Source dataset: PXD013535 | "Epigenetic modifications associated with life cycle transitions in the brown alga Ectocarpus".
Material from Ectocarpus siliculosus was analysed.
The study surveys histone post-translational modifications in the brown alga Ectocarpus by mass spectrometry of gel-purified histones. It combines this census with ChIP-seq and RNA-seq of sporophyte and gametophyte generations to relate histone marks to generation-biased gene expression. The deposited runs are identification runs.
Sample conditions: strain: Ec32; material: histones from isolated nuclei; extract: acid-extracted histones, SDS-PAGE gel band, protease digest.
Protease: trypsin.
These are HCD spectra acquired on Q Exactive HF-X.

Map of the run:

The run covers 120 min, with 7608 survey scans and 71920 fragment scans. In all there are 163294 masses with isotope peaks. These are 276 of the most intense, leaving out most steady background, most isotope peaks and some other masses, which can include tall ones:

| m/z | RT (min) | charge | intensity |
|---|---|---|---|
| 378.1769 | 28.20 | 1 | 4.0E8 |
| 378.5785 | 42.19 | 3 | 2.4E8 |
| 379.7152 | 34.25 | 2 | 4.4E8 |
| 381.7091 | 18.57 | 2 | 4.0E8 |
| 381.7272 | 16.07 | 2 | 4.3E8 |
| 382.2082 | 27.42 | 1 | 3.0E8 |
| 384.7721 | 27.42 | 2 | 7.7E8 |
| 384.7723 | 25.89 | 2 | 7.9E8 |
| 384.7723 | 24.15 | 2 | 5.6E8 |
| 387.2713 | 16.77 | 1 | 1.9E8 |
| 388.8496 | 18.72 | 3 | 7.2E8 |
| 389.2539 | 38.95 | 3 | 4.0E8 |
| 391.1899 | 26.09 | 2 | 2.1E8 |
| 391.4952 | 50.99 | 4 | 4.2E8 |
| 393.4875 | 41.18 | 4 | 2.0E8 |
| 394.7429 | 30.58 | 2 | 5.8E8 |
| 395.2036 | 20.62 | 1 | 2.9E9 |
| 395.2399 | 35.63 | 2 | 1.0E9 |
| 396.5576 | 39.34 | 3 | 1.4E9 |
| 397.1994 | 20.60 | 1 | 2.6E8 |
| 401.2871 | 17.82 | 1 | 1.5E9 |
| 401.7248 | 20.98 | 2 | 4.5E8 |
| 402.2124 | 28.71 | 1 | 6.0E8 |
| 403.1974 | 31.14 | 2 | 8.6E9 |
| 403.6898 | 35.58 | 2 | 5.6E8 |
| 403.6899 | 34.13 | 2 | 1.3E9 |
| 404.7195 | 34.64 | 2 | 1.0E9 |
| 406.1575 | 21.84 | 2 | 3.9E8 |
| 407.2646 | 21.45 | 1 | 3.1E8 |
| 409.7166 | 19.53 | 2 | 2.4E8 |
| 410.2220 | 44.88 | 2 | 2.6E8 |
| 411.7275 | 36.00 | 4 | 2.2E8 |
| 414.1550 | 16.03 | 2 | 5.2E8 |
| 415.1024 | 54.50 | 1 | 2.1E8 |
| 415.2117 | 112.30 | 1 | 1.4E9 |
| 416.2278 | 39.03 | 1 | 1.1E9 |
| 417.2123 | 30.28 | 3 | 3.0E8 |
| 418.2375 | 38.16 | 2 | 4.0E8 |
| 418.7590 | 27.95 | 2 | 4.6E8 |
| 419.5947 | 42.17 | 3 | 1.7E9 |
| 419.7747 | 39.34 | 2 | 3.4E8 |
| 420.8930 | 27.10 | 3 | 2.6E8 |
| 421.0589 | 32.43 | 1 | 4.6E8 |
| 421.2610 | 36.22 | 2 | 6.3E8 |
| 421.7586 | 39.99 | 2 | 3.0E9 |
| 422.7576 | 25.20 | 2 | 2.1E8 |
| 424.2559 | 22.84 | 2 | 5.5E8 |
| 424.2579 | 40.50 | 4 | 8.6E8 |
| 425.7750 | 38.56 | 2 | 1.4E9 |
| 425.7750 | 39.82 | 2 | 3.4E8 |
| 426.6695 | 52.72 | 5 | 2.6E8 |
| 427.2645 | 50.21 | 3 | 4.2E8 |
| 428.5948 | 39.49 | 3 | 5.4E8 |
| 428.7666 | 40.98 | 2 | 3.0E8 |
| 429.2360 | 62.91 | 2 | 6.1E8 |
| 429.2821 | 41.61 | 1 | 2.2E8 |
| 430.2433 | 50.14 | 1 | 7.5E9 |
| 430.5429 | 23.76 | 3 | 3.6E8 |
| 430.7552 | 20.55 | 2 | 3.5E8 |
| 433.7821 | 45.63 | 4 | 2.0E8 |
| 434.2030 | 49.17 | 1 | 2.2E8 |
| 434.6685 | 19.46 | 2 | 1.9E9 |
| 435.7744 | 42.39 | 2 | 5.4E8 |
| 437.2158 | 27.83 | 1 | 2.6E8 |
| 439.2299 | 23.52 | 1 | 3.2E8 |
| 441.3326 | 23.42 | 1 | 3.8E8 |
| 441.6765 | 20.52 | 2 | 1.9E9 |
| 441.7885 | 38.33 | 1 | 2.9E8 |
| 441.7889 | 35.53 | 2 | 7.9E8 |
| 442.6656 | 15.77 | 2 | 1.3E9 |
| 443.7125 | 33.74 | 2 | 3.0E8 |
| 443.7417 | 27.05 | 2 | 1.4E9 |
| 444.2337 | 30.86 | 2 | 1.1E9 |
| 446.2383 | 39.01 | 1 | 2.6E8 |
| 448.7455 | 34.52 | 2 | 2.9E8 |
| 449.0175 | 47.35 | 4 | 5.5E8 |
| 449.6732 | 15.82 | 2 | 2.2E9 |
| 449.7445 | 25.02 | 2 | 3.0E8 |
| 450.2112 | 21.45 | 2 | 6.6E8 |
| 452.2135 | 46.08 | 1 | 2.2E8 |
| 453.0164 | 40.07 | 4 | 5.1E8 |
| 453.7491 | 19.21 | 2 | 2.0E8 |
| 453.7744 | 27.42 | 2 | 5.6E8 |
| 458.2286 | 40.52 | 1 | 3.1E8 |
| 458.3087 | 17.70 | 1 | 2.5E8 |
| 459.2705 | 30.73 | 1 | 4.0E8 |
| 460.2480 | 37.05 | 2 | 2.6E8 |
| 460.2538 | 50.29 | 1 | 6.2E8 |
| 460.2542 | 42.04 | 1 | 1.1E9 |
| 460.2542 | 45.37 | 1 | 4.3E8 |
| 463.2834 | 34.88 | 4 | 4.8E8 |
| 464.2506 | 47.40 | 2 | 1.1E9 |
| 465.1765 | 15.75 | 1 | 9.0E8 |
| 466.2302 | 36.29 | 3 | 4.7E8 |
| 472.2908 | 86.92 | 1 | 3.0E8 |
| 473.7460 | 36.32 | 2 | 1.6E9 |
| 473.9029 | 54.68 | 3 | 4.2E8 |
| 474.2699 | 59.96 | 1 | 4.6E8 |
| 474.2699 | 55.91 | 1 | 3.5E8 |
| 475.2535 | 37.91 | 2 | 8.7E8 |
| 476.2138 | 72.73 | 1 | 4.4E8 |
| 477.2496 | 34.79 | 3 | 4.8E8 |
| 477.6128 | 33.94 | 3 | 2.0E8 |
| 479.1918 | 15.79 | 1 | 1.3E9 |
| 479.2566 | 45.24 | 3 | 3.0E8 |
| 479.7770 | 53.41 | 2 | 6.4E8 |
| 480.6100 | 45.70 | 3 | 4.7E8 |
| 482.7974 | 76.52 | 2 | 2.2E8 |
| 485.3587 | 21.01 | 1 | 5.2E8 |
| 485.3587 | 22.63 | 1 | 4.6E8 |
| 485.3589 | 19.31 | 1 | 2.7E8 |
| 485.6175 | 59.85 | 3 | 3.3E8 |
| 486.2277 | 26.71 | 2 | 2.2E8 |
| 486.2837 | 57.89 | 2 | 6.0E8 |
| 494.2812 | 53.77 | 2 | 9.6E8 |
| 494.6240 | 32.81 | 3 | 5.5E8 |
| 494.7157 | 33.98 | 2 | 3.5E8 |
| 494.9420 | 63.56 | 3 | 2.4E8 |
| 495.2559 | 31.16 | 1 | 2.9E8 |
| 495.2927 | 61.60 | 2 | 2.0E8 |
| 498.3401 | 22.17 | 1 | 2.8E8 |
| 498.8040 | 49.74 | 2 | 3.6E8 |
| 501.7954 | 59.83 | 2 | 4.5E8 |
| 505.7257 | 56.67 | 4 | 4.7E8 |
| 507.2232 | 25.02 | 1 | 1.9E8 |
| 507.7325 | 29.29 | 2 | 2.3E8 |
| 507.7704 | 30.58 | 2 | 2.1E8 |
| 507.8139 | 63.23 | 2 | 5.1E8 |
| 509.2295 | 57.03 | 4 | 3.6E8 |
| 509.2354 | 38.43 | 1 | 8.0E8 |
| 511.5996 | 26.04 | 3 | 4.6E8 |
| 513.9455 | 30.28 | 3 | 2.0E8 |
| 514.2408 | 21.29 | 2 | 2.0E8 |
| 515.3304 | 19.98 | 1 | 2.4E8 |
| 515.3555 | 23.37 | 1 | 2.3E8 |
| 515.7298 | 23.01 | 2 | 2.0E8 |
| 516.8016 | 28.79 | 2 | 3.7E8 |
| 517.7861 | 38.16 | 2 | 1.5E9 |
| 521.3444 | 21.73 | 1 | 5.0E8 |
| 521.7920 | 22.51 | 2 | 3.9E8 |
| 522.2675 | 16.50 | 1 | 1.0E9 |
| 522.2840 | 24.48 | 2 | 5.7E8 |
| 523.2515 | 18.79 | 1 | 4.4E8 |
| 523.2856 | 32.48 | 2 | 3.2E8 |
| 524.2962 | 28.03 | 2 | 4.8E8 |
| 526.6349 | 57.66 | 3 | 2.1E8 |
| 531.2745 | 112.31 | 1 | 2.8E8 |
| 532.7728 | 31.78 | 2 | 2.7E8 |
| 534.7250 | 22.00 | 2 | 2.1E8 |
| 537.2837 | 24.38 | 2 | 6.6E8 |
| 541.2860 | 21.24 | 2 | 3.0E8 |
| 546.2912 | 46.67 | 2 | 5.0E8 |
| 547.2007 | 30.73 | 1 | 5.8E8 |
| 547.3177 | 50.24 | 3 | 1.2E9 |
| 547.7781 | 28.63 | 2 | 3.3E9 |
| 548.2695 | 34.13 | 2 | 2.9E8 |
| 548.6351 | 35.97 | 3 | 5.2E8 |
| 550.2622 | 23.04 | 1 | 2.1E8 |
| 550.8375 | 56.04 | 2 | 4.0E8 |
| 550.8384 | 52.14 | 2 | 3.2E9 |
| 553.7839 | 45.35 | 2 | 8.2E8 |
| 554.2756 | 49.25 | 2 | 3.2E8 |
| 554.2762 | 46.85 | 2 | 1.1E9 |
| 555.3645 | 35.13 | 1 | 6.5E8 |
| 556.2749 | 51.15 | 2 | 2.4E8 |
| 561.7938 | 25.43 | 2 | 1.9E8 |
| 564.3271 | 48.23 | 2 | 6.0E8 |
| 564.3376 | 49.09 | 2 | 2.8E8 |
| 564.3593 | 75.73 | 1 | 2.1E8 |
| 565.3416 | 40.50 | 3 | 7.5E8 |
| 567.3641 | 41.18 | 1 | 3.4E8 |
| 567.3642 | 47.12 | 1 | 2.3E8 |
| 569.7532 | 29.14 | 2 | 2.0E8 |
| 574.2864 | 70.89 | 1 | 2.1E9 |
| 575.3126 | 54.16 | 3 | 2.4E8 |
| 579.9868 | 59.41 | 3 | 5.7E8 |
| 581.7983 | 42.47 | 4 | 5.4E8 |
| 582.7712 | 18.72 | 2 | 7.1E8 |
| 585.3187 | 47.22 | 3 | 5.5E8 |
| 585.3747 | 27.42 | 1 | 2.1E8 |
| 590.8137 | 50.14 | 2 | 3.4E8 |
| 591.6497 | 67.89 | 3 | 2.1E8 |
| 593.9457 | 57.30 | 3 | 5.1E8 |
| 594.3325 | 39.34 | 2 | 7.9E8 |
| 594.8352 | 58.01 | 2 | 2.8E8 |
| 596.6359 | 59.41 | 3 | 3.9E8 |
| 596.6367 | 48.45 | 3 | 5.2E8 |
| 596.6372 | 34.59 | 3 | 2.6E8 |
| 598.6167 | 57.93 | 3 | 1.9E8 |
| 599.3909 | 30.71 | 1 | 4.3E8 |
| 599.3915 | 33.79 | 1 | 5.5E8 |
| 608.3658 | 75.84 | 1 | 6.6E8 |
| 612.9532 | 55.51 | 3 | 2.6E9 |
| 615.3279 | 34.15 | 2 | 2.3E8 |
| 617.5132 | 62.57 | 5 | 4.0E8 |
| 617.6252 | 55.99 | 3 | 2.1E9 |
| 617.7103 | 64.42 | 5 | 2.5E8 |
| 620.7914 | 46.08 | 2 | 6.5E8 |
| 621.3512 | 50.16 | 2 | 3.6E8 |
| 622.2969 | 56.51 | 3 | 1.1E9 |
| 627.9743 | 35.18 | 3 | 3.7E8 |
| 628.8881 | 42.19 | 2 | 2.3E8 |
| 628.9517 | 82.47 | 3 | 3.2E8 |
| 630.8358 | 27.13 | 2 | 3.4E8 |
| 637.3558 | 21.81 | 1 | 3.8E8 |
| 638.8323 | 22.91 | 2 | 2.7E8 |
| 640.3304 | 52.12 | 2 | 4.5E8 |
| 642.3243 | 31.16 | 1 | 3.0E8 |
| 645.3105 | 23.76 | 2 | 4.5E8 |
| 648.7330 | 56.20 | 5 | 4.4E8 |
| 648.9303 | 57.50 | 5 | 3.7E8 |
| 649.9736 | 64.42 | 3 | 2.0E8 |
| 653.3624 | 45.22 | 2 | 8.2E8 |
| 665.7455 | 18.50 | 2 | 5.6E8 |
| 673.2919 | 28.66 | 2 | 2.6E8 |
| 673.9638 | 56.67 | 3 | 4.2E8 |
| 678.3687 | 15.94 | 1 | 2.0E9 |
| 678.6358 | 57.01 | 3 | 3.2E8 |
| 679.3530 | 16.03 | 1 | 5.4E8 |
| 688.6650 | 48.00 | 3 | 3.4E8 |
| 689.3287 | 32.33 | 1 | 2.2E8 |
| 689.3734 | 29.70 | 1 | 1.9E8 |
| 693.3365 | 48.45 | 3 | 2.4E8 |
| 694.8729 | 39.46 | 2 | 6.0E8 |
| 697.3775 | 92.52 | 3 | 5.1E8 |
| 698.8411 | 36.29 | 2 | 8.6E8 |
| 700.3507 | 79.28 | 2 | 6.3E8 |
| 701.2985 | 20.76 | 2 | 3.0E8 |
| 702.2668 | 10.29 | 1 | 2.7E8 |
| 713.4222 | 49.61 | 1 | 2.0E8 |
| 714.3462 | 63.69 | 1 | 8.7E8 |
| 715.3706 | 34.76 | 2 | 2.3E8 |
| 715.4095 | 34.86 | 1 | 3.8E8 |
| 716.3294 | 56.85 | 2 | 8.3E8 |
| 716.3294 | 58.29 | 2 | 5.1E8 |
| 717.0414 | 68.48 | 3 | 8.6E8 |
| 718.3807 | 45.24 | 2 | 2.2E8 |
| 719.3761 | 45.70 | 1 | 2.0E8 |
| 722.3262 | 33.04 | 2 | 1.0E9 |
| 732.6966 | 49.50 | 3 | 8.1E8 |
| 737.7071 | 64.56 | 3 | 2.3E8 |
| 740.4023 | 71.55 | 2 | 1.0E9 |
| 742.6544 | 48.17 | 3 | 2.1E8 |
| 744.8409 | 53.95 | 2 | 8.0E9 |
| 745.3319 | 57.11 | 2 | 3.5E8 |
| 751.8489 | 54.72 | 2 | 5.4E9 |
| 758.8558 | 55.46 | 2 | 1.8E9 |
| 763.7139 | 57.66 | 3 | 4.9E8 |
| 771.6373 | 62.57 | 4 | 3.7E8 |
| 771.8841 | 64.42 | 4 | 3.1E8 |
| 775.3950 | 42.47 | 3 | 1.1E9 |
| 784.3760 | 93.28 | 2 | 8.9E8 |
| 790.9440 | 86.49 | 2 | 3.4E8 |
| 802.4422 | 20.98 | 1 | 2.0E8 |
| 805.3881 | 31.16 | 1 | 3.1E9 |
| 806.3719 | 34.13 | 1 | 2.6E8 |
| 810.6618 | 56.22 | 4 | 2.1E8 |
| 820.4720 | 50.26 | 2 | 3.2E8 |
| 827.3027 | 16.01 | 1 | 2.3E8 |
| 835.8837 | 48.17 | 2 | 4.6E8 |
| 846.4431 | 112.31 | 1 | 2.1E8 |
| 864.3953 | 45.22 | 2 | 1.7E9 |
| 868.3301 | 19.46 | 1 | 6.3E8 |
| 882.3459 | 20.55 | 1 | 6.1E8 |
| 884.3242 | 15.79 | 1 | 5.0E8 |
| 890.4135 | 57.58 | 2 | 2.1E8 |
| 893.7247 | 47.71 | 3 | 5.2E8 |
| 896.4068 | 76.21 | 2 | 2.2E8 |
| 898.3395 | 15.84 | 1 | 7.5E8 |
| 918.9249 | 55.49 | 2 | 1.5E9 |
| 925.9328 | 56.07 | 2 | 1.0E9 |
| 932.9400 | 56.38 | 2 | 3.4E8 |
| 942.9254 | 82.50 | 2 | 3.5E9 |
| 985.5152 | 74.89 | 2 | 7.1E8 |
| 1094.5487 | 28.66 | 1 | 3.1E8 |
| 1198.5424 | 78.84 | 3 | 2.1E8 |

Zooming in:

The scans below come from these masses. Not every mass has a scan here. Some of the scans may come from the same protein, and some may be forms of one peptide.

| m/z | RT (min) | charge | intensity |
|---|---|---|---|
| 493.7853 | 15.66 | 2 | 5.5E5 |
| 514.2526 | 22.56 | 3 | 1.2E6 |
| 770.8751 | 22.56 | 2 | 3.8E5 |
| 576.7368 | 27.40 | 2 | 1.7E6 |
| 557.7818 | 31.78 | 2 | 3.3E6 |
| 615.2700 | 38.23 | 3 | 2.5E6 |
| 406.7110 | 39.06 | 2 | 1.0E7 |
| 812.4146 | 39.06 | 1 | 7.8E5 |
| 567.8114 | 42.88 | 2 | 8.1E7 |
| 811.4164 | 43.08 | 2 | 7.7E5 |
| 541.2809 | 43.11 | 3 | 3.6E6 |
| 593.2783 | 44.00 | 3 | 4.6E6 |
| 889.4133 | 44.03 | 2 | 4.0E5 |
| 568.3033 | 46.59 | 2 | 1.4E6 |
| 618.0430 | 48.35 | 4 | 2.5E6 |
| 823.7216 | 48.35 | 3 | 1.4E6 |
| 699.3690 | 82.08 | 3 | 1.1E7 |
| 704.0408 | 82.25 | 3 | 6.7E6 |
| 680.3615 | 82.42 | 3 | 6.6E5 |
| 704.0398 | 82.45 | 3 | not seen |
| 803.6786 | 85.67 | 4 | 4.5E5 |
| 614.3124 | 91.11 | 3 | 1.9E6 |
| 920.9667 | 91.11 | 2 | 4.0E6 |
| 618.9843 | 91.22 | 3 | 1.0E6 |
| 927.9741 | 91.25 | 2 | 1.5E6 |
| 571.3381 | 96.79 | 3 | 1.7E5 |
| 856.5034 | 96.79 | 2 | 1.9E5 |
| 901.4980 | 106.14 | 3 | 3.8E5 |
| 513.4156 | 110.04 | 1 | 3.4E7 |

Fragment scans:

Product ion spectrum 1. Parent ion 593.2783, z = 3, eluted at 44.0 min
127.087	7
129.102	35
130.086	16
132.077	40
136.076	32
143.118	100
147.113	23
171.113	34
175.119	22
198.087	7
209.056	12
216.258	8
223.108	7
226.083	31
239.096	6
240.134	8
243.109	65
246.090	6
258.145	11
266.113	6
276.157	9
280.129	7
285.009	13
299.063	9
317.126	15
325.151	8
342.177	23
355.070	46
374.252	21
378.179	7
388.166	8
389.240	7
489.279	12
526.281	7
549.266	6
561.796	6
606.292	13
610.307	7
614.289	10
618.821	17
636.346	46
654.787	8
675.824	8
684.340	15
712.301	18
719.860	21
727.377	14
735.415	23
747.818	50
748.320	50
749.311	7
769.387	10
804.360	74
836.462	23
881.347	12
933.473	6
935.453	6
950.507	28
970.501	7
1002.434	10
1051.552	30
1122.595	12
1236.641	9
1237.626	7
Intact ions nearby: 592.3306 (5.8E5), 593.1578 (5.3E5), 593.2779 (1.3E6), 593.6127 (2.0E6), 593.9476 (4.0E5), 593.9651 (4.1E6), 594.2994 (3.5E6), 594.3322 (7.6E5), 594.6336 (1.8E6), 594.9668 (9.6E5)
What each peak is:
147.113,y1
276.157,y2
389.240,y3
549.266,y4
606.292,y5
881.347,y7
654.787,y11^2
712.301,y12^2
747.818,y13^2
804.360,y14^2
171.113,b2
129.102,y1-18
130.086,y1-17
258.145,y2-18
143.118,a2
748.320,y13^2+i
Rank 1: GILADRGVDC(cam)DGC(cam)LEK, probability 99%

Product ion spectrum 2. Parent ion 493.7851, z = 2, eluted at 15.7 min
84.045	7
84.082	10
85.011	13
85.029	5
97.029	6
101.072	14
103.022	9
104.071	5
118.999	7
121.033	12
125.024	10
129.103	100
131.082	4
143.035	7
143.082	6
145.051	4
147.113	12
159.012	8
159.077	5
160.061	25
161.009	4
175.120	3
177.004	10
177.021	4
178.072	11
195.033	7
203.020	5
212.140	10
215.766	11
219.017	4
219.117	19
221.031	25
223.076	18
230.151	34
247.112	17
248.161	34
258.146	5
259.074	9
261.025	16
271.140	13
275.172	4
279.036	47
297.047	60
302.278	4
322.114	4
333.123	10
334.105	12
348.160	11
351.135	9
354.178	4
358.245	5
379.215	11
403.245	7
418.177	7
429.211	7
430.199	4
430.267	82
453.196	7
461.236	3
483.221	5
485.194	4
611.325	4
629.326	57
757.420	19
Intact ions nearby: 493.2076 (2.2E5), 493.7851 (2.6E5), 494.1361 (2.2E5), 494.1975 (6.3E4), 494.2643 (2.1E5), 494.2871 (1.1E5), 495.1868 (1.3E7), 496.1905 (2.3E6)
What each peak is:
147.113,y1
461.236,y4
629.326,y6
757.420,y7
379.215,y7^2
230.151,b2
358.245,b3
129.103,y1-18
258.146,y2-18
212.140,b2-18
84.045,imm(E-18)
84.082,imm(K-17)
Rank 1: TKKPAANEK, probability 95%

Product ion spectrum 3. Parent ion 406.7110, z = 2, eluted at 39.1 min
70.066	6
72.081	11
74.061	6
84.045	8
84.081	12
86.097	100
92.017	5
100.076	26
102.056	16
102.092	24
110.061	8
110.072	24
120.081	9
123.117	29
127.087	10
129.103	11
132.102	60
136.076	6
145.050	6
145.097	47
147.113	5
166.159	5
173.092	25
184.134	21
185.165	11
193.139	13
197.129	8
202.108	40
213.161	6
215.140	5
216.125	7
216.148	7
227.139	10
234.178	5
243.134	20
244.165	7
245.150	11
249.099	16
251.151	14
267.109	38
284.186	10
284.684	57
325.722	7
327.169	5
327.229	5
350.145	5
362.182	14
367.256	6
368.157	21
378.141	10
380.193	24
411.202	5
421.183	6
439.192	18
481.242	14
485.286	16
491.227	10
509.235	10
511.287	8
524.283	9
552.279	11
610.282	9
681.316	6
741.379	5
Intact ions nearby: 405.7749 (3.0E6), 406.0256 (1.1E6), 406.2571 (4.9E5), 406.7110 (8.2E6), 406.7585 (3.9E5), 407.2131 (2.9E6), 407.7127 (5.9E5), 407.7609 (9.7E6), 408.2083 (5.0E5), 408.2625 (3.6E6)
What each peak is:
132.102,y1
511.287,y4
741.379,y6
173.092,b2
439.192,b4
552.279,b5
681.316,b6
243.134,y2-18
421.183,b4-18
145.097,a2
411.202,a4
524.283,a5
350.145,internal-TEH-18
362.182,internal-EHL-18
368.157,internal-TEH
380.193,internal-EHL
481.242,internal-TEHL
509.235,internal-EHLE
74.061,imm(T)
84.045,imm(E-18)
86.097,imm(L/I)
102.056,imm(E)
110.072,imm(H)
Rank 1: ATEHLEL, probability 85%

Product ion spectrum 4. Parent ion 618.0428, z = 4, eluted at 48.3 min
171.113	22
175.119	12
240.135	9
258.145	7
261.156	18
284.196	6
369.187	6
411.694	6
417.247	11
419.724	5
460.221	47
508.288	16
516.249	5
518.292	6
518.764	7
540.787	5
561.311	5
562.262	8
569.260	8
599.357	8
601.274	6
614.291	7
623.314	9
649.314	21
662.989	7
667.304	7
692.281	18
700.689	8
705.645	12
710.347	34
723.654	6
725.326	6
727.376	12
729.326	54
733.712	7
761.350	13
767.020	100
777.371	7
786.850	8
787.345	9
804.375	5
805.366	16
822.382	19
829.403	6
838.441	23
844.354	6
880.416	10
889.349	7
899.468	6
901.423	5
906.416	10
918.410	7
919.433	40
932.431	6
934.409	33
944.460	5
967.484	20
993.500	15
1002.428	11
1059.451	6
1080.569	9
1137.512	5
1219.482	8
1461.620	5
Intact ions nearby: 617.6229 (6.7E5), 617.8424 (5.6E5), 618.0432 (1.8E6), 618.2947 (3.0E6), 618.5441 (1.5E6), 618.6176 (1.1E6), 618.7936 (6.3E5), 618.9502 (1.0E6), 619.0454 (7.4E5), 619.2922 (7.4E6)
Against scan 1, the neutral mass is about 691.33 Da heavier. Shared peaks include that scan's b2. Shifted by that mass: scan 1's y1 to 838.441 (y7 here), y2 to 967.484 (y8 here), y3 to 1080.569 (y9 here).
What each peak is:
175.119,y1
508.288,y4
623.314,y5
710.347,y6
838.441,y7
419.724,y7^2
967.484,y8
1080.569,y9
540.787,y9^2
649.314,y11^2
786.850,y13^2
844.354,y14^2
667.304,y17^3
705.645,y18^3
729.326,y19^3
767.020,y20^3
171.113,b2
284.196,b3
880.416,b16^2
240.135,internal-EK-18
258.145,internal-EK
787.345,y13^2+i
Rank 1: GILADRGVDC(cam)DGC(cam)LEKSDYVAR, probability 99%

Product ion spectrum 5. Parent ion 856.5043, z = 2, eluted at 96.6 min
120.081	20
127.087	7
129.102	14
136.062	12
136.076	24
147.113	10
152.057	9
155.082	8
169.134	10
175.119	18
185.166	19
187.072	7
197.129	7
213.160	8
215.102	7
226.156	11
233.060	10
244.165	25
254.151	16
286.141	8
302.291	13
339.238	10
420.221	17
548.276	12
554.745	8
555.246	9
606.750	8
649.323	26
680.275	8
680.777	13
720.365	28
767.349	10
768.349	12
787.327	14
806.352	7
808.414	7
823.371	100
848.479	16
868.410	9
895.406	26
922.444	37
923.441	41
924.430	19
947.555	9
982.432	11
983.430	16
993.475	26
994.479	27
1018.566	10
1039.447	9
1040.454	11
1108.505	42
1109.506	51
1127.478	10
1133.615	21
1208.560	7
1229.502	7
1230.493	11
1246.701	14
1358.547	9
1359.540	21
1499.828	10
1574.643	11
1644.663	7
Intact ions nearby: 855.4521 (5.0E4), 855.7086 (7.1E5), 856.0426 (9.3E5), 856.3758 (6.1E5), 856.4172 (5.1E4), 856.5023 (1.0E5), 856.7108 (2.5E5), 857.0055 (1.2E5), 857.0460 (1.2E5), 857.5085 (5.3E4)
What each peak is:
147.113,y1
244.165,y2
848.479,y8
947.555,y9
1133.615,y11
1246.701,y12
1499.828,y15
213.160,b2
129.102,y1-18
226.156,y2-18
339.238,y3-18
185.166,a2
120.081,imm(F)
Rank 1: VIGPVIDAVFSSGILPK, probability 90%

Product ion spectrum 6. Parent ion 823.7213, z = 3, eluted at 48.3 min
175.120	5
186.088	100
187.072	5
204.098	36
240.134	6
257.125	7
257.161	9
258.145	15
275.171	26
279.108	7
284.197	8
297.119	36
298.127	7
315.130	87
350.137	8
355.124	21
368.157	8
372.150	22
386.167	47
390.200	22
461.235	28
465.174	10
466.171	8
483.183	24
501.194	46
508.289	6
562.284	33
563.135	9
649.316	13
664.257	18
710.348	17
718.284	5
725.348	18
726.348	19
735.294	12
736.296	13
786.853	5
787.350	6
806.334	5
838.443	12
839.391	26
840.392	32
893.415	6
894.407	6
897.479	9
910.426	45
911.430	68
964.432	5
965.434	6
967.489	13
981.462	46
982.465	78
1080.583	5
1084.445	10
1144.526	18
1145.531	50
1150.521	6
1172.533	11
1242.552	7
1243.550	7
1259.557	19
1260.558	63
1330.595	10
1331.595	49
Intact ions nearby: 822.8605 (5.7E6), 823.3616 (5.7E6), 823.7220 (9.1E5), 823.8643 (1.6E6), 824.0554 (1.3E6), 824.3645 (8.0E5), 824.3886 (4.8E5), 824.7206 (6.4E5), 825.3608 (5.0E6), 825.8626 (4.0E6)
The same neutral mass as scan 4, at another charge and at about the same time. The peaks in common include that scan's y1, y4, y6, y7, y8, y9, y11^2 and y13^2.
What each peak is:
175.120,y1
508.289,y4
710.348,y6
838.443,y7
967.489,y8
1080.583,y9
649.316,y11^2
786.853,y13^2
284.197,b3
897.479,b9
1172.533,b11
787.350,y13^2+i
Rank 1: GILADRGVDC(cam)DGC(cam)LEKSDYVAR, probability 90%

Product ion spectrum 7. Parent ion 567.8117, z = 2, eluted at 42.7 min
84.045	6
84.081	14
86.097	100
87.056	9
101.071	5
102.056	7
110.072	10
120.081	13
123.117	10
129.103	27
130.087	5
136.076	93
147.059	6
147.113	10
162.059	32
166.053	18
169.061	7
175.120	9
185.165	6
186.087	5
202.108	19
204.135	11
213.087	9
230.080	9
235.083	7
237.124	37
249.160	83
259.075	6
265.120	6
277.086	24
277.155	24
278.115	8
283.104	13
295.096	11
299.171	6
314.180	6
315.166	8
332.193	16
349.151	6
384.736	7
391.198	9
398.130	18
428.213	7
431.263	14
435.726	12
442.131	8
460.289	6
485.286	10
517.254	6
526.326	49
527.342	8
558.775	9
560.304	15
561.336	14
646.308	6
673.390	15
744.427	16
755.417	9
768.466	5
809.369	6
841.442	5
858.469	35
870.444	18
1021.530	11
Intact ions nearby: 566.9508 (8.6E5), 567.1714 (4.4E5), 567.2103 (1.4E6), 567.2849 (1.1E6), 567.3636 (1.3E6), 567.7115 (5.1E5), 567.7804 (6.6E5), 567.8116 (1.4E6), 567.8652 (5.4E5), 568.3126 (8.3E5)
What each peak is:
147.113,y1
204.135,y2
332.193,y3
431.263,y4
560.304,y5
673.390,y6
744.427,y7
858.469,y8
1021.530,y9
277.155,b2
391.198,b3
129.103,y1-18
130.087,y1-17
315.166,y3-17
841.442,y8-17
249.160,a2
186.087,internal-NA
278.115,internal-YN
299.171,internal-NAL
349.151,internal-YNA
428.213,internal-NALE
84.045,imm(E-18)
84.081,imm(K-17)
86.097,imm(L/I)
87.056,imm(N)
101.071,imm(Q)
102.056,imm(E)
136.076,imm(Y)
Rank 1: IYNALEVQGK, probability 99%

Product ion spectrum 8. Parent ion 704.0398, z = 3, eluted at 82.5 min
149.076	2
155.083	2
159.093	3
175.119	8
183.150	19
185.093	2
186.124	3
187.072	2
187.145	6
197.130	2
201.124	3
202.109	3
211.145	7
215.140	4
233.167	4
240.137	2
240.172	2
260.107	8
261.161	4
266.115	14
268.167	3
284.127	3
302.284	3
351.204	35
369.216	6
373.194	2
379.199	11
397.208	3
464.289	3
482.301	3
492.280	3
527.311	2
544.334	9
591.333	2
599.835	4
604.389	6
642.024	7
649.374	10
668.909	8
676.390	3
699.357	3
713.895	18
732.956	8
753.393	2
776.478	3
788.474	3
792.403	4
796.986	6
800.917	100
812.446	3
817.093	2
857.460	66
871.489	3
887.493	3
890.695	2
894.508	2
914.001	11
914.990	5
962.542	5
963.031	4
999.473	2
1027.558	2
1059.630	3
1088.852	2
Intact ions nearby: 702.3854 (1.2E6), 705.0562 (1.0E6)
What each peak is:
175.119,y1
544.334,y4
599.835,y10^2
649.374,y11^2
713.895,y12^2
800.917,y13^2
857.460,y14^2
914.001,y15^2
642.024,y16^3
187.072,b2
284.127,b3
397.208,b4
527.311,y4-17
699.357,y6-17
812.446,y7-17
792.403,y13-17^2
266.115,b3-18
379.199,b4-18
492.280,b5-18
369.216,a4
155.083,internal-GP
183.150,internal-PI-28
211.145,internal-PI
268.167,internal-GPI
Rank 1: EGPIIC(pam)EVQQLLGDNRVR, probability 90%

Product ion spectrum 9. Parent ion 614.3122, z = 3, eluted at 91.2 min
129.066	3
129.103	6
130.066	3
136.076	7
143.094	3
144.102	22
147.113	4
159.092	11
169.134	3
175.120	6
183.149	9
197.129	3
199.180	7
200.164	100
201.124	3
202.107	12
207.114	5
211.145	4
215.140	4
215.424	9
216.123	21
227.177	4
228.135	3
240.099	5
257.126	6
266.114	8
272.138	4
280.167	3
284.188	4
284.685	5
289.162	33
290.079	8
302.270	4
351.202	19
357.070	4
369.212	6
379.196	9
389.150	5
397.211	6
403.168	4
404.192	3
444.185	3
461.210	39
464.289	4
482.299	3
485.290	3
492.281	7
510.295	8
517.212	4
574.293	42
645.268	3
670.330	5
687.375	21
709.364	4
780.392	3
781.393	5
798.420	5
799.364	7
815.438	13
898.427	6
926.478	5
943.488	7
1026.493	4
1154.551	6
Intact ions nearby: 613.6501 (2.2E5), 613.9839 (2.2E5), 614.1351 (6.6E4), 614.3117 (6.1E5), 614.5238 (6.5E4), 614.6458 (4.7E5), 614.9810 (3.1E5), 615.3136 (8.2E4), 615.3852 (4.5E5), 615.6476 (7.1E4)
What each peak is:
175.120,y1
289.162,y2
404.192,y3
461.210,y4
574.293,y5
687.375,y6
815.438,y7
943.488,y8
397.211,b4
510.295,b5
670.330,b6
799.364,b7
898.427,b8
1026.493,b9
1154.551,b10
272.138,y2-17
444.185,y4-17
798.420,y7-17
926.478,y8-17
266.114,b3-18
379.196,b4-18
492.281,b5-18
369.212,a4
482.299,a5
183.149,internal-PI-28
199.180,internal-II-28
211.145,internal-PI
227.177,internal-II
228.135,internal-VQ
257.126,internal-QQ
290.079,internal-C(cam)E
389.150,internal-C(cam)EV
403.168,internal-IC(cam)E
Rank 1: EGPIIC(cam)EVQQLLGDNR, probability 99%

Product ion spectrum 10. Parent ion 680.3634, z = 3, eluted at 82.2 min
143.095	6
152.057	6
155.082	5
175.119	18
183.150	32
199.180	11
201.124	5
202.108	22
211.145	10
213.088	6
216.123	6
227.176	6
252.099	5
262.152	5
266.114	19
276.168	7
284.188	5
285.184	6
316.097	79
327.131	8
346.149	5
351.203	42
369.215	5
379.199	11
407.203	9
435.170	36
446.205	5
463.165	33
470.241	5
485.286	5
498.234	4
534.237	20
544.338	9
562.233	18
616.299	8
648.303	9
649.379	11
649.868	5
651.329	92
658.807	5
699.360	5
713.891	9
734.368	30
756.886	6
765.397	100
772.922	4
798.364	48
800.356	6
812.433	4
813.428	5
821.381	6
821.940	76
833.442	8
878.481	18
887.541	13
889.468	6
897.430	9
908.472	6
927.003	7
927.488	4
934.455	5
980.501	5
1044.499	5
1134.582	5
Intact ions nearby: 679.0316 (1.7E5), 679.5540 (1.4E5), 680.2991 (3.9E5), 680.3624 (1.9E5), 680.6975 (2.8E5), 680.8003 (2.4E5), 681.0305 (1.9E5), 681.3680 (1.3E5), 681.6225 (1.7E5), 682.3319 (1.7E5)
Relative to scan 8, this peptide measures about 71.03 Da lighter. Recurring here: that scan's y1, y4, y11^2 and y12^2. Moved by the same mass, divided by the ion's charge: that scan's y13^2 to 765.397, y14^2 to 821.940, y15^2 to 878.481.
What each peak is:
175.119,y1
544.338,y4
649.379,y11^2
713.891,y12^2
765.397,y13^2
821.940,y14^2
878.481,y15^2
927.003,y16^2
699.360,y6-17
812.433,y7-17
756.886,y13-17^2
813.428,y14-17^2
266.114,b3-18
379.199,b4-18
Rank 1: EGPIICEVQQLLGDNRVR, probability 90%

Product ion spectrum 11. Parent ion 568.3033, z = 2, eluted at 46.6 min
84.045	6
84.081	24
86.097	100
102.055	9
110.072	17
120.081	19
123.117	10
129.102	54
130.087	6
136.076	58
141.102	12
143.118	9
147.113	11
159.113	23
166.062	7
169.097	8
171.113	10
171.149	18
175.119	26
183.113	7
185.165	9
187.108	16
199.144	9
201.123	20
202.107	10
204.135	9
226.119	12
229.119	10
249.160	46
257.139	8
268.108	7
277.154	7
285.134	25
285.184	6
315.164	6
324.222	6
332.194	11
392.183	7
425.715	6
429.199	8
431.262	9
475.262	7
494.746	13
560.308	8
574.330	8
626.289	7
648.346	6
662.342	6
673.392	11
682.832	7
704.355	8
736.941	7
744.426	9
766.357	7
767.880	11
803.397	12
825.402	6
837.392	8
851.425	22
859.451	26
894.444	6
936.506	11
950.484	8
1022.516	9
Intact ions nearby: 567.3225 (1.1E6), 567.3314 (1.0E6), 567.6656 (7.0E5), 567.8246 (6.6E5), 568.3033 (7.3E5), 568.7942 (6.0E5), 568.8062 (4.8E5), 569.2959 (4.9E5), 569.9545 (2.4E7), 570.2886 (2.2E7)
Relative to scan 7, the neutral mass is about 0.98 Da heavier. The peaks in common include scan 7's b2, y1, y2, y3, y4, y5, y6 and y7. Shifted by that mass: scan 7's b3 to 392.183, y8 to 859.451, y9 to 1022.516.
What each peak is:
147.113,y1
204.135,y2
332.194,y3
431.262,y4
560.308,y5
673.392,y6
744.426,y7
859.451,y8
1022.516,y9
277.154,b2
392.183,b3
129.102,y1-18
130.087,y1-17
187.108,y2-17
315.164,y3-17
249.160,a2
429.199,internal-N(deam)ALE
84.045,imm(E-18)
84.081,imm(K-17)
86.097,imm(L/I)
102.055,imm(E)
136.076,imm(Y)
Rank 1: IYN(deam)ALEVQGK, probability 99%

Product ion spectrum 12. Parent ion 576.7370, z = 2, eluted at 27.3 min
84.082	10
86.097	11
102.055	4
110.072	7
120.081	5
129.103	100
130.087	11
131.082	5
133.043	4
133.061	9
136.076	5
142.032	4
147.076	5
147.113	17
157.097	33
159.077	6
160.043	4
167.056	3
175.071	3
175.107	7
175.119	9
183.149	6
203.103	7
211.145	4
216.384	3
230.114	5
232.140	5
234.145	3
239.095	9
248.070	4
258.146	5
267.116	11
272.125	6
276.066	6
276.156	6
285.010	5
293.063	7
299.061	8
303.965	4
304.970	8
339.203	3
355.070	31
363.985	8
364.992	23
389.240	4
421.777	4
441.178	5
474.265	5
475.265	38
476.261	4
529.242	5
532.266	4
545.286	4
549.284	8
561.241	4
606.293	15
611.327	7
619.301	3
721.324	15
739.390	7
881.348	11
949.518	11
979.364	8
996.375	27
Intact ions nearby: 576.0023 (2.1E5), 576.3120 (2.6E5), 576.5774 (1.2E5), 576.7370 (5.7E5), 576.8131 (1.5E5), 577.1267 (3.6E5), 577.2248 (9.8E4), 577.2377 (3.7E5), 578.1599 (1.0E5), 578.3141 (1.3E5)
Relative to scan 1, this peptide measures about 625.35 Da lighter. The peaks in common include scan 1's y1, y2, y3, y5 and y7.
What each peak is:
147.113,y1
276.156,y2
389.240,y3
606.293,y5
721.324,y6
881.348,y7
441.178,y7^2
996.375,y8
157.097,b2
272.125,b3
130.087,y1-17
258.146,y2-18
129.103,a2
248.070,internal-DC(cam)-28
276.066,internal-DC(cam)
84.082,imm(K-17)
86.097,imm(L/I)
102.055,imm(E)
133.043,imm(C(cam))
Rank 1: GVDC(cam)DGC(cam)LEK, probability 99%

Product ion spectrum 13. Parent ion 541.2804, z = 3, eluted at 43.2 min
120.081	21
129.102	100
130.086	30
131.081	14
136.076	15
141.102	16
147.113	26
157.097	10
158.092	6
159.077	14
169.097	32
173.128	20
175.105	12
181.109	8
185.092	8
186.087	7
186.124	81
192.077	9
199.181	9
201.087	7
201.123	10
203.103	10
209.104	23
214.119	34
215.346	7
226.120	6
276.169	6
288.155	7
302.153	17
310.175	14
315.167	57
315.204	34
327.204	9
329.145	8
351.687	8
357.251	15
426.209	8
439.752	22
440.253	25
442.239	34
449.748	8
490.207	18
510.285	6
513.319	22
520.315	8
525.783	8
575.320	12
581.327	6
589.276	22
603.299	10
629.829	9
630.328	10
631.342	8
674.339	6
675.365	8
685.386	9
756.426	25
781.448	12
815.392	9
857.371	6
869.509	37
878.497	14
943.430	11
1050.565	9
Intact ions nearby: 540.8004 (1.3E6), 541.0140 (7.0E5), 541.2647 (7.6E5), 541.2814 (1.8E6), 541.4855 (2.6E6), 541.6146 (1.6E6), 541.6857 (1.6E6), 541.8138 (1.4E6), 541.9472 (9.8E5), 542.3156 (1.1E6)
What each peak is:
147.113,y1
357.251,y3
520.315,y4
1050.565,y8
525.783,y8^2
575.320,y9^2
675.365,y11^2
159.077,b2
129.102,y1-18
130.086,y1-17
131.081,a2
136.076,imm(Y)
Rank 1: ASNAEVC(cam)EIKYPIK, probability 90%
Probably mixed in: NVLAEQIPAK (2+, m/z 541.81): b2 214.119, y3 315.204, b3 327.204, y6 685.386, y7 756.426, y8 869.509

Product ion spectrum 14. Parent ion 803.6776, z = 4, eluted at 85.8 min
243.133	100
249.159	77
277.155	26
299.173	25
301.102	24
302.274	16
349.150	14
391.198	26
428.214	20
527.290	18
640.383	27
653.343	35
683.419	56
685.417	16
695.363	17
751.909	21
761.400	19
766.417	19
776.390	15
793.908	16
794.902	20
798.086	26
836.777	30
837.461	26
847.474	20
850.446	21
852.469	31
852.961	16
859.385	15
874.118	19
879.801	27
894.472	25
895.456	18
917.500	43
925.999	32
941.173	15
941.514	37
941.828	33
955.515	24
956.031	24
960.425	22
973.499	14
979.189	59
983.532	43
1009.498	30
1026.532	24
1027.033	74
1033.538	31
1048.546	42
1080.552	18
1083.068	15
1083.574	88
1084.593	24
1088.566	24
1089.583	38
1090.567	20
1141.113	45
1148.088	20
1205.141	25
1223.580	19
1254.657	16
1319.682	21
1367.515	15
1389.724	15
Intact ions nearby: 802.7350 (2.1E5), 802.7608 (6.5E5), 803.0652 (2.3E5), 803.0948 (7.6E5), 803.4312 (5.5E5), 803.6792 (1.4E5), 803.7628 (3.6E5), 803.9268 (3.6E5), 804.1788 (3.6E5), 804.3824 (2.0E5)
What each peak is:
793.908,y13^2
850.446,y14^2
955.515,y16^2
1048.546,y18^2
1141.113,y20^2
1205.141,y21^2
1254.657,y22^2
836.777,y22^3
879.801,y23^3
917.500,y24^3
941.173,y25^3
979.189,y26^3
1033.538,y27^3
277.155,b2
391.198,b3
527.290,y9-17^2
249.159,a2
299.173,internal-NAL
349.150,internal-YNA
428.214,internal-NALE
941.514,y25^3+i
Rank 1: IYNALEVQGKEGPIIC(cam)EVQQLLGDNRVR, probability 90%

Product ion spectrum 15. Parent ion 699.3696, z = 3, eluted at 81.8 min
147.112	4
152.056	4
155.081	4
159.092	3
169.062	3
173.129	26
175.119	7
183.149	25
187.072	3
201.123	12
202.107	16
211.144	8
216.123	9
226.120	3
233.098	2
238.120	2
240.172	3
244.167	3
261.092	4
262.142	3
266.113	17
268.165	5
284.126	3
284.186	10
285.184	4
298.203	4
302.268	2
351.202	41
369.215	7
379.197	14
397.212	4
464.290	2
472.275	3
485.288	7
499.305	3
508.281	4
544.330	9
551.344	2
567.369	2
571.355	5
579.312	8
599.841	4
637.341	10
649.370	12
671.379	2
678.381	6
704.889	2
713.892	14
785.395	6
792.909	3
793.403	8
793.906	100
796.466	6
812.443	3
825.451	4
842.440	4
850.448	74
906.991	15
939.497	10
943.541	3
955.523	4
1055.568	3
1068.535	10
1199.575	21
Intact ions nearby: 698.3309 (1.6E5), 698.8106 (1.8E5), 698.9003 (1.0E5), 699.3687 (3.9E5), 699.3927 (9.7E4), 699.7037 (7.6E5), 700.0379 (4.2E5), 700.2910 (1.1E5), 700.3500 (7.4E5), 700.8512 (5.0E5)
Relative to scan 10, this peptide measures about 57.02 Da heavier. Shared peaks include that scan's y1, y4, y11^2 and y12^2. Moved by the same mass, divided by the ion's charge: that scan's y13^2 to 793.906, y14^2 to 850.448, y15^2 to 906.991, y16^2 to 955.523.
What each peak is:
175.119,y1
544.330,y4
599.841,y10^2
649.370,y11^2
713.892,y12^2
793.906,y13^2
850.448,y14^2
906.991,y15^2
955.523,y16^2
187.072,b2
284.126,b3
397.212,b4
812.443,y7-17
704.889,y12-18^2
785.395,y13-17^2
169.062,b2-18
266.113,b3-18
379.197,b4-18
369.215,a4
155.081,internal-GP
183.149,internal-PI-28
211.144,internal-PI
268.165,internal-GPI
Rank 1: EGPIIC(cam)EVQQLLGDNRVR, probability 99%
Probably mixed in: TVMENFVAFVDK (2+, m/z 700.35): y1 147.112, b2 201.123, y2 262.142, y4 508.281, y5 579.312, y6 678.381, y7 825.451, y8 939.497, y9 1068.535, y10 1199.575

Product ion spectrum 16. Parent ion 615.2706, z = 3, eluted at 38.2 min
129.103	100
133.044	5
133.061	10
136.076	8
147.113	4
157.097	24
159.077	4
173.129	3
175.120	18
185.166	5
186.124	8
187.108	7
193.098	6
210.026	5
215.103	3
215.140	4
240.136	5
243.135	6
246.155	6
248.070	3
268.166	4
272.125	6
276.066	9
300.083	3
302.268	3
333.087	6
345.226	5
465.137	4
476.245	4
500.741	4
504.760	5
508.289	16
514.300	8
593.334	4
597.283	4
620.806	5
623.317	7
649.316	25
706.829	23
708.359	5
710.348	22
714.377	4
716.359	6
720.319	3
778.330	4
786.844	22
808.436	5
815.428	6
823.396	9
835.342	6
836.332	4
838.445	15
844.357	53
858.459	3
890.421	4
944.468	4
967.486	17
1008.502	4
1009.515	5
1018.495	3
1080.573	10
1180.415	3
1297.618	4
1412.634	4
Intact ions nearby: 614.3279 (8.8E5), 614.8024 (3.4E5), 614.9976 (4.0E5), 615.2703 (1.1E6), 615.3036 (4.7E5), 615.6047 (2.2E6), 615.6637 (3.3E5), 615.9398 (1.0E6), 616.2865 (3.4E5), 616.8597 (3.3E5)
Against scan 6, this peptide measures about 625.35 Da lighter. The peaks in common include scan 6's y1, y4, y6, y7, y8, y9, y11^2 and y13^2. Moved by the same mass: that scan's b9 to 272.125 (b3 here).
What each peak is:
175.120,y1
246.155,y2
345.226,y3
508.289,y4
623.317,y5
710.348,y6
838.445,y7
967.486,y8
1080.573,y9
620.806,y10^2
1297.618,y11
649.316,y11^2
706.829,y12^2
786.844,y13^2
844.357,y14^2
157.097,b2
272.125,b3
835.342,b15^2
778.330,y13-17^2
129.103,a2
187.108,internal-VD-28
215.103,internal-VD
215.140,internal-LE-28
243.135,internal-LE
248.070,internal-DC(cam)-28
276.066,internal-DC(cam)
333.087,internal-C(cam)DG
133.044,imm(C(cam))
136.076,imm(Y)
Rank 1: GVDC(cam)DGC(cam)LEKSDYVAR, probability 99%

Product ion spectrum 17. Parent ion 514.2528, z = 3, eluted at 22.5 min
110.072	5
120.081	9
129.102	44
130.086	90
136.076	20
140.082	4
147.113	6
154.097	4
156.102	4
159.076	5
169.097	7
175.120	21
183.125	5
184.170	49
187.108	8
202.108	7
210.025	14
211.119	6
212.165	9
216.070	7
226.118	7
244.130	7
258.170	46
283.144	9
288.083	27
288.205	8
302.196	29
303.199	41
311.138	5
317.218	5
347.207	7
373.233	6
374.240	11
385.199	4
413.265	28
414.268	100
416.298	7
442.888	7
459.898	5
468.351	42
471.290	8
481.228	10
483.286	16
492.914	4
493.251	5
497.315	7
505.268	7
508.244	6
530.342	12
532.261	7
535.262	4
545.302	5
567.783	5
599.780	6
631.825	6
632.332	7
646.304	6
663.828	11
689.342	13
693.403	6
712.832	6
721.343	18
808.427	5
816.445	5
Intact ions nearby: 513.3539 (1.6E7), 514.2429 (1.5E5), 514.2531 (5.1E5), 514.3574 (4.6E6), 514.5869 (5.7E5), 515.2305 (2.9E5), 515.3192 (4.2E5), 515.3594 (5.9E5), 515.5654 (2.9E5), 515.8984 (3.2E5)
What each peak is:
175.120,y1
288.205,y2
416.298,y3
530.342,y4
693.403,y5
347.207,y5^2
808.427,y6
535.262,y8^2
599.780,y9^2
663.828,y10^2
442.888,y10^3
721.343,y11^2
481.228,y11^3
567.783,y9-64^2
631.825,y10-64^2
689.342,y11-64^2
712.832,y11-17^2
187.108,a2
508.244,prec-18^3
136.076,imm(Y)
632.332,y10-64^2+i
Rank 1: VDKENM(ox)DYNKLR, probability 99%

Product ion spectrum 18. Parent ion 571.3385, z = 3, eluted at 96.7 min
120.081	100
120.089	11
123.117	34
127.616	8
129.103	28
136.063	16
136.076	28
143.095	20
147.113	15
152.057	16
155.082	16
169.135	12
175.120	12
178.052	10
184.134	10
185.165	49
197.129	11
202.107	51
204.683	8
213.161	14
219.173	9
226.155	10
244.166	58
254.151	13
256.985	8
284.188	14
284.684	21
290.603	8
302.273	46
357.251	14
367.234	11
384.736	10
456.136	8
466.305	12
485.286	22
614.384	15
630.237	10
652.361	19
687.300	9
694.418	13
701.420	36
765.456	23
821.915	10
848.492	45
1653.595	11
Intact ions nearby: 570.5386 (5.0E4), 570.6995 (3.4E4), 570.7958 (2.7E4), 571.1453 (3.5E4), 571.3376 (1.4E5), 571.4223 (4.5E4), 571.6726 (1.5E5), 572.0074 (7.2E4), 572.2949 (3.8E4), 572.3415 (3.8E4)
Same neutral mass as scan 5, at another charge and at about the same time. Recurring here: scan 5's b2, y1, y2 and y8.
What each peak is:
147.113,y1
244.166,y2
357.251,y3
614.384,y6
701.420,y7
848.492,y8
213.161,b2
367.234,b4
466.305,b5
694.418,b7
765.456,b8
129.103,y1-18
226.155,y2-18
185.165,a2
155.082,internal-GP
169.135,internal-PV-28
197.129,internal-PV
254.151,internal-GPV
120.081,imm(F)
Rank 1: VIGPVIDAVFSSGILPK, probability 99%

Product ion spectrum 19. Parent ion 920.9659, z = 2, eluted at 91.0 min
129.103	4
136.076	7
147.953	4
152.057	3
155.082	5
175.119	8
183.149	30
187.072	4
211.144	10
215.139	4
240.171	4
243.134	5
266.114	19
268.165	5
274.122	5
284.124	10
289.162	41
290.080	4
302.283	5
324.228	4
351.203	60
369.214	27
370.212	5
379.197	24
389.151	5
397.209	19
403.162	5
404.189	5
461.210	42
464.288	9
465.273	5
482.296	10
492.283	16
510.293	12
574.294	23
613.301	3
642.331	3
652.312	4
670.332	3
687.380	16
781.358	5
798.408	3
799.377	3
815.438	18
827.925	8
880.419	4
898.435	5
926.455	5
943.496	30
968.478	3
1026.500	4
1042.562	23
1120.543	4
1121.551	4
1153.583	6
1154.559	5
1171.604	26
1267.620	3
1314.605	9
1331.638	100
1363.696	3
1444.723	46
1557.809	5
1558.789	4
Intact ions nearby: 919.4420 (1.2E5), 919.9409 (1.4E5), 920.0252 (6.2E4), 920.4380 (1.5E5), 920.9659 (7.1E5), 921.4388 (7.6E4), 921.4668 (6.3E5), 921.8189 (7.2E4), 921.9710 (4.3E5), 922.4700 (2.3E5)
The same neutral mass as scan 9, in a different charge state and at about the same time. The peaks in common include scan 9's y1, y2, y3, y4, y5, y6, y7 and y8.
What each peak is:
175.119,y1
289.162,y2
404.189,y3
461.210,y4
574.294,y5
687.380,y6
815.438,y7
943.496,y8
1042.562,y9
1171.604,y10
1331.638,y11
1444.723,y12
1557.809,y13
187.072,b2
284.124,b3
397.209,b4
510.293,b5
898.435,b8
1026.500,b9
1154.559,b10
798.408,y7-17
1314.605,y11-17
266.114,b3-18
379.197,b4-18
492.283,b5-18
652.312,b6-18
781.358,b7-18
880.419,b8-18
1363.696,b12-17
369.214,a4
482.296,a5
155.082,internal-GP
183.149,internal-PI-28
211.144,internal-PI
268.165,internal-GPI
274.122,internal-IC(cam)
290.080,internal-C(cam)E
324.228,internal-PII
370.212,internal-QQL
389.151,internal-C(cam)EV
403.162,internal-IC(cam)E
613.301,internal-PIIC(cam)E
Rank 1: EGPIIC(cam)EVQQLLGDNR, probability 99%

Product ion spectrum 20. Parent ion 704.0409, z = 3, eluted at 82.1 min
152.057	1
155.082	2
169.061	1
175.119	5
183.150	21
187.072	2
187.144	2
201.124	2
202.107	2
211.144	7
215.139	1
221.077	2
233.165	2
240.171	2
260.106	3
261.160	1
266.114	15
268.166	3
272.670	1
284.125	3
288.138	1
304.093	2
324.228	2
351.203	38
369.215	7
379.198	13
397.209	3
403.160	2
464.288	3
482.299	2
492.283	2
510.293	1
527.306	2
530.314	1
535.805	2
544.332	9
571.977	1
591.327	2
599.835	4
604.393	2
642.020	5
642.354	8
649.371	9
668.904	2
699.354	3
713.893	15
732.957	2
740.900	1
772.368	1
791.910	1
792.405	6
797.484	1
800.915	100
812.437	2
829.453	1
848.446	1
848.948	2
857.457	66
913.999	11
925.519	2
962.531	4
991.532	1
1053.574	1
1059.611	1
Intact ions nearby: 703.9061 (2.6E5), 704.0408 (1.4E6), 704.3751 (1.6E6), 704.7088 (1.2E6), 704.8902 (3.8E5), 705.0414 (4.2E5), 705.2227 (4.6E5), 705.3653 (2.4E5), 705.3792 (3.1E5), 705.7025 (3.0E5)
Against scan 15, this peptide measures about 14.01 Da heavier. Shared peaks include scan 15's b2, b3, b4, y1, y4, y10^2 and y11^2. Shifted by that mass, divided by the ion's charge: scan 15's y13^2 to 800.915, y14^2 to 857.457, y15^2 to 913.999, y16^2 to 962.531.
What each peak is:
175.119,y1
544.332,y4
272.670,y4^2
535.805,y9^2
599.835,y10^2
649.371,y11^2
800.915,y13^2
857.457,y14^2
913.999,y15^2
962.531,y16^2
642.020,y16^3
187.072,b2
284.125,b3
397.209,b4
510.293,b5
527.306,y4-17
699.354,y6-17
812.437,y7-17
925.519,y8-17
1053.574,y9-17
591.327,y10-17^2
791.910,y13-18^2
792.405,y13-17^2
848.446,y14-18^2
848.948,y14-17^2
169.061,b2-18
266.114,b3-18
379.198,b4-18
492.283,b5-18
369.215,a4
482.299,a5
155.082,internal-GP
183.150,internal-PI-28
211.144,internal-PI
268.166,internal-GPI
324.228,internal-PII
642.354,y16^3+i
Rank 1: EGPIIC(cam)E(me)VQQLLGDNRVR, probability 95%

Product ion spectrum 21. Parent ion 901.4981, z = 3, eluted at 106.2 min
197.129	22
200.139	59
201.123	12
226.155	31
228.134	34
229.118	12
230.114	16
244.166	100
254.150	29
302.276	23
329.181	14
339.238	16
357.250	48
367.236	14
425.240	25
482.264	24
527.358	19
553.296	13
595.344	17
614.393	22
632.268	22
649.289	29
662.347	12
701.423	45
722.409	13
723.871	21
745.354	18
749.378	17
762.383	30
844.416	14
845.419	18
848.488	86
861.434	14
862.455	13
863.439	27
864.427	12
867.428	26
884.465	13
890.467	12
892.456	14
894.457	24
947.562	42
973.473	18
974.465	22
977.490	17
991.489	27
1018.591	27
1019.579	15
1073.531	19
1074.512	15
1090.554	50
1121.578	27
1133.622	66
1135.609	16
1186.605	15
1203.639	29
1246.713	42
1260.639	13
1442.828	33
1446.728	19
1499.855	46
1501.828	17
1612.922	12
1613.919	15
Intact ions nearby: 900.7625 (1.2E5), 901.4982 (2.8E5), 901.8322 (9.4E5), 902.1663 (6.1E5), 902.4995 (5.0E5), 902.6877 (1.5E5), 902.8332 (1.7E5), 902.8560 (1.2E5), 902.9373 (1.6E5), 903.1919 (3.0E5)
Compared with scan 5, the neutral mass is about 990.48 Da heavier. Shared peaks include scan 5's y2, y8, y9, y11, y12 and y15. Shifted by that mass: scan 5's b2 to 1203.639 (b11 here).
What each peak is:
244.166,y2
357.250,y3
527.358,y5
614.393,y6
701.423,y7
848.488,y8
947.562,y9
1018.591,y10
1133.622,y11
1246.713,y12
1442.828,y14
1499.855,y15
1612.922,y16
228.134,b2
649.289,b6
762.383,b7
863.439,b8
991.489,b9
1090.554,b10
1203.639,b11
1260.639,b12
226.155,y2-18
339.238,y3-18
632.268,b6-17
745.354,b7-17
845.419,b8-18
973.473,b9-18
974.465,b9-17
1073.531,b10-17
1186.605,b11-17
200.139,a2
197.129,internal-PV
201.123,internal-ID-28
229.118,internal-ID
230.114,internal-TQ
254.150,internal-GPV
329.181,internal-TQV
367.236,internal-VIGP
425.240,internal-PVID
595.344,internal-PVIDAV
1613.919,y16+i
Rank 1: NINSGYITQVIGPVIDAVFSSGILPK, probability 99%

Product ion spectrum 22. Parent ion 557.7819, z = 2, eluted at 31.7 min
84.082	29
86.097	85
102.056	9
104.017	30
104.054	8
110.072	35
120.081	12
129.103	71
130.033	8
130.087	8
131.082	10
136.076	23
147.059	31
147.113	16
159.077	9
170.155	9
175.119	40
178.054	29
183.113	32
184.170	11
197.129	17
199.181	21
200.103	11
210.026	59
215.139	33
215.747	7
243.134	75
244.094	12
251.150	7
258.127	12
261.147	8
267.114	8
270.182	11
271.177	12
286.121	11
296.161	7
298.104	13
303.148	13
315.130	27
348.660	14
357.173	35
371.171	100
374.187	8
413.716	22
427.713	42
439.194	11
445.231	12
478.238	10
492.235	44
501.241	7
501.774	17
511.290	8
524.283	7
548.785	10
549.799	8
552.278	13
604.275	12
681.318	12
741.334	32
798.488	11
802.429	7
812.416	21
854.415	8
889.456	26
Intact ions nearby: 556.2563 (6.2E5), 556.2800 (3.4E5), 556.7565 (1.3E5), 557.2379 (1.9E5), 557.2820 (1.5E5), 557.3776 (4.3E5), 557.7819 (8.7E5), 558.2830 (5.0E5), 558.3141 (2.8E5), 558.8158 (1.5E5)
Against scan 3, this peptide measures about 302.14 Da heavier. Recurring here: scan 3's y4. Moved by the same mass: that scan's b4 to 741.334 (b6 here), b5 to 854.415 (b7 here).
What each peak is:
261.147,y2
511.290,y4
812.416,y7
303.148,b2
374.187,b3
604.275,b5
741.334,b6
371.171,b6^2
854.415,b7
427.713,b7^2
492.235,b8^2
243.134,y2-18
286.121,b2-17
439.194,internal-ATEH
86.097,imm(L/I)
102.056,imm(E)
110.072,imm(H)
Rank 1: C(cam)K(me)ATEHLEL, probability 99%

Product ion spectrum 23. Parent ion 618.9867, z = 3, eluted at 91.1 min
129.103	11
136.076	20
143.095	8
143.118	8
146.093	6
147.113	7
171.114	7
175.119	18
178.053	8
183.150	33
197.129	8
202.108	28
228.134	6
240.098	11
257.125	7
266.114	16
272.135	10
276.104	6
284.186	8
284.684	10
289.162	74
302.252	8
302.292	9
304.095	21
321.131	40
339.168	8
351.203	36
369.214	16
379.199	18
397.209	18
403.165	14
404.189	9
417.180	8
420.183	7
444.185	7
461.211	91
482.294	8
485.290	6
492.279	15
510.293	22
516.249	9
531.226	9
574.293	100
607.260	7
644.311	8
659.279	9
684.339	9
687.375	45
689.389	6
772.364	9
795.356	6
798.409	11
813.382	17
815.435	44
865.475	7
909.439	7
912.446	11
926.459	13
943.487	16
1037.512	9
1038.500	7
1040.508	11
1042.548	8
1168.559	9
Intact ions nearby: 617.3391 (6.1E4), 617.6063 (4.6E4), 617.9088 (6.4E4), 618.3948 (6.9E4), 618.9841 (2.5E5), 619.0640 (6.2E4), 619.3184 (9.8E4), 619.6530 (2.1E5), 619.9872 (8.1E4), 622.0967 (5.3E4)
Against scan 19, this peptide measures about 14.02 Da heavier. The peaks in common include that scan's y1, y2, y3, y4, y5, y6, y7 and y8. Shifted by that mass: scan 19's b8 to 912.446, b9 to 1040.508, b10 to 1168.559.
What each peak is:
175.119,y1
289.162,y2
404.189,y3
461.211,y4
574.293,y5
687.375,y6
815.435,y7
943.487,y8
397.209,b4
510.293,b5
684.339,b6
813.382,b7
912.446,b8
1040.508,b9
1168.559,b10
272.135,y2-17
444.185,y4-17
798.409,y7-17
926.459,y8-17
266.114,b3-18
379.199,b4-18
492.279,b5-18
369.214,a4
482.294,a5
143.118,internal-LG-28
171.114,internal-LG
228.134,internal-VQ
257.125,internal-QQ
304.095,internal-C(pam)E
403.165,internal-C(pam)EV
417.180,internal-IC(pam)E
516.249,internal-IC(pam)EV
531.226,internal-C(pam)EVQ
Rank 1: EGPIIC(pam)EVQQLLGDNR, probability 90%

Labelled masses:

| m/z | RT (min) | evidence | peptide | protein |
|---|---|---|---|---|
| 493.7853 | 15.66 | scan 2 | TKKPAANEK | atpB |
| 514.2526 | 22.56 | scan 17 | VDKENM(ox)DYNKLR | Mesencephalic astrocyte-derived neurotrophic factor homolog (D8LUC3) |
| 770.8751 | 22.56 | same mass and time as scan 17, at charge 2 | VDKENM(ox)DYNKLR | Mesencephalic astrocyte-derived neurotrophic factor homolog (D8LUC3) |
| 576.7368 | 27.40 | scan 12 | GVDC(cam)DGC(cam)LEK | Mesencephalic astrocyte-derived neurotrophic factor homolog (D8LUC3) |
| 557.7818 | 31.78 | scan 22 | C(cam)K(me)ATEHLEL | Mesencephalic astrocyte-derived neurotrophic factor homolog (D8LUC3) |
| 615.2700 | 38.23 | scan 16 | GVDC(cam)DGC(cam)LEKSDYVAR | Mesencephalic astrocyte-derived neurotrophic factor homolog (D8LUC3) |
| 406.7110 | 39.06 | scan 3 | ATEHLEL | Mesencephalic astrocyte-derived neurotrophic factor homolog (D8LUC3) |
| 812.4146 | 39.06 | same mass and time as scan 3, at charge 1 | ATEHLEL | Mesencephalic astrocyte-derived neurotrophic factor homolog (D8LUC3) |
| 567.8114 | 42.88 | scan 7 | IYNALEVQGK | atpB |
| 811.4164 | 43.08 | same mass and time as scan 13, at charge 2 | ASNAEVC(cam)EIKYPIK | Mesencephalic astrocyte-derived neurotrophic factor homolog (D8LUC3) |
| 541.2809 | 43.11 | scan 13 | ASNAEVC(cam)EIKYPIK | Mesencephalic astrocyte-derived neurotrophic factor homolog (D8LUC3) |
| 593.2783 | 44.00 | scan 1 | GILADRGVDC(cam)DGC(cam)LEK | Mesencephalic astrocyte-derived neurotrophic factor homolog (D8LUC3) |
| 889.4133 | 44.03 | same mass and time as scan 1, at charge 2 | GILADRGVDC(cam)DGC(cam)LEK | Mesencephalic astrocyte-derived neurotrophic factor homolog (D8LUC3) |
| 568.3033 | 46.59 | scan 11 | IYN(deam)ALEVQGK | atpB |
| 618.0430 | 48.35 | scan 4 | GILADRGVDC(cam)DGC(cam)LEKSDYVAR | Mesencephalic astrocyte-derived neurotrophic factor homolog (D8LUC3) |
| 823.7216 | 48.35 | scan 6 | GILADRGVDC(cam)DGC(cam)LEKSDYVAR | Mesencephalic astrocyte-derived neurotrophic factor homolog (D8LUC3) |
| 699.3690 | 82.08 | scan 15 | EGPIIC(cam)EVQQLLGDNRVR | atpB |
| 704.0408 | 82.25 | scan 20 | EGPIIC(cam)E(me)VQQLLGDNRVR | atpB |
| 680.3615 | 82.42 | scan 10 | EGPIICEVQQLLGDNRVR | atpB |
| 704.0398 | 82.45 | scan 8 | EGPIIC(pam)EVQQLLGDNRVR | atpB |
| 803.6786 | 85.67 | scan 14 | IYNALEVQGKEGPIIC(cam)EVQQLLGDNRVR | atpB |
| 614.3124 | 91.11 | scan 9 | EGPIIC(cam)EVQQLLGDNR | atpB |
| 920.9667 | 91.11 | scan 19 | EGPIIC(cam)EVQQLLGDNR | atpB |
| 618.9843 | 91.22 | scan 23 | EGPIIC(pam)EVQQLLGDNR | atpB |
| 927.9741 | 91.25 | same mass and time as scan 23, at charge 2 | EGPIIC(pam)EVQQLLGDNR | atpB |
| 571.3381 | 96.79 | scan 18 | VIGPVIDAVFSSGILPK | atpB |
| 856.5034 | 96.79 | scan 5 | VIGPVIDAVFSSGILPK | atpB |
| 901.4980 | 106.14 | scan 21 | NINSGYITQVIGPVIDAVFSSGILPK | atpB |
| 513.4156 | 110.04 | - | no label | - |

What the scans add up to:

- Scans 1, 3, 4, 6, 12, 13, 16, 17 and 22: 8 peptides of Mesencephalic astrocyte-derived neurotrophic factor homolog (Esi_0099_0090, D8LUC3). These scans cover residues 61-86 and 92-122 of its 122 residues.
- Scans 2, 5, 7, 8, 9, 10, 11, 14, 15, 18, 19, 20, 21 and 23: 7 peptides of ATP synthase subunit beta, chloroplastic (atpB, D1J7B4). These scans cover residues 2-64 of its 481 residues.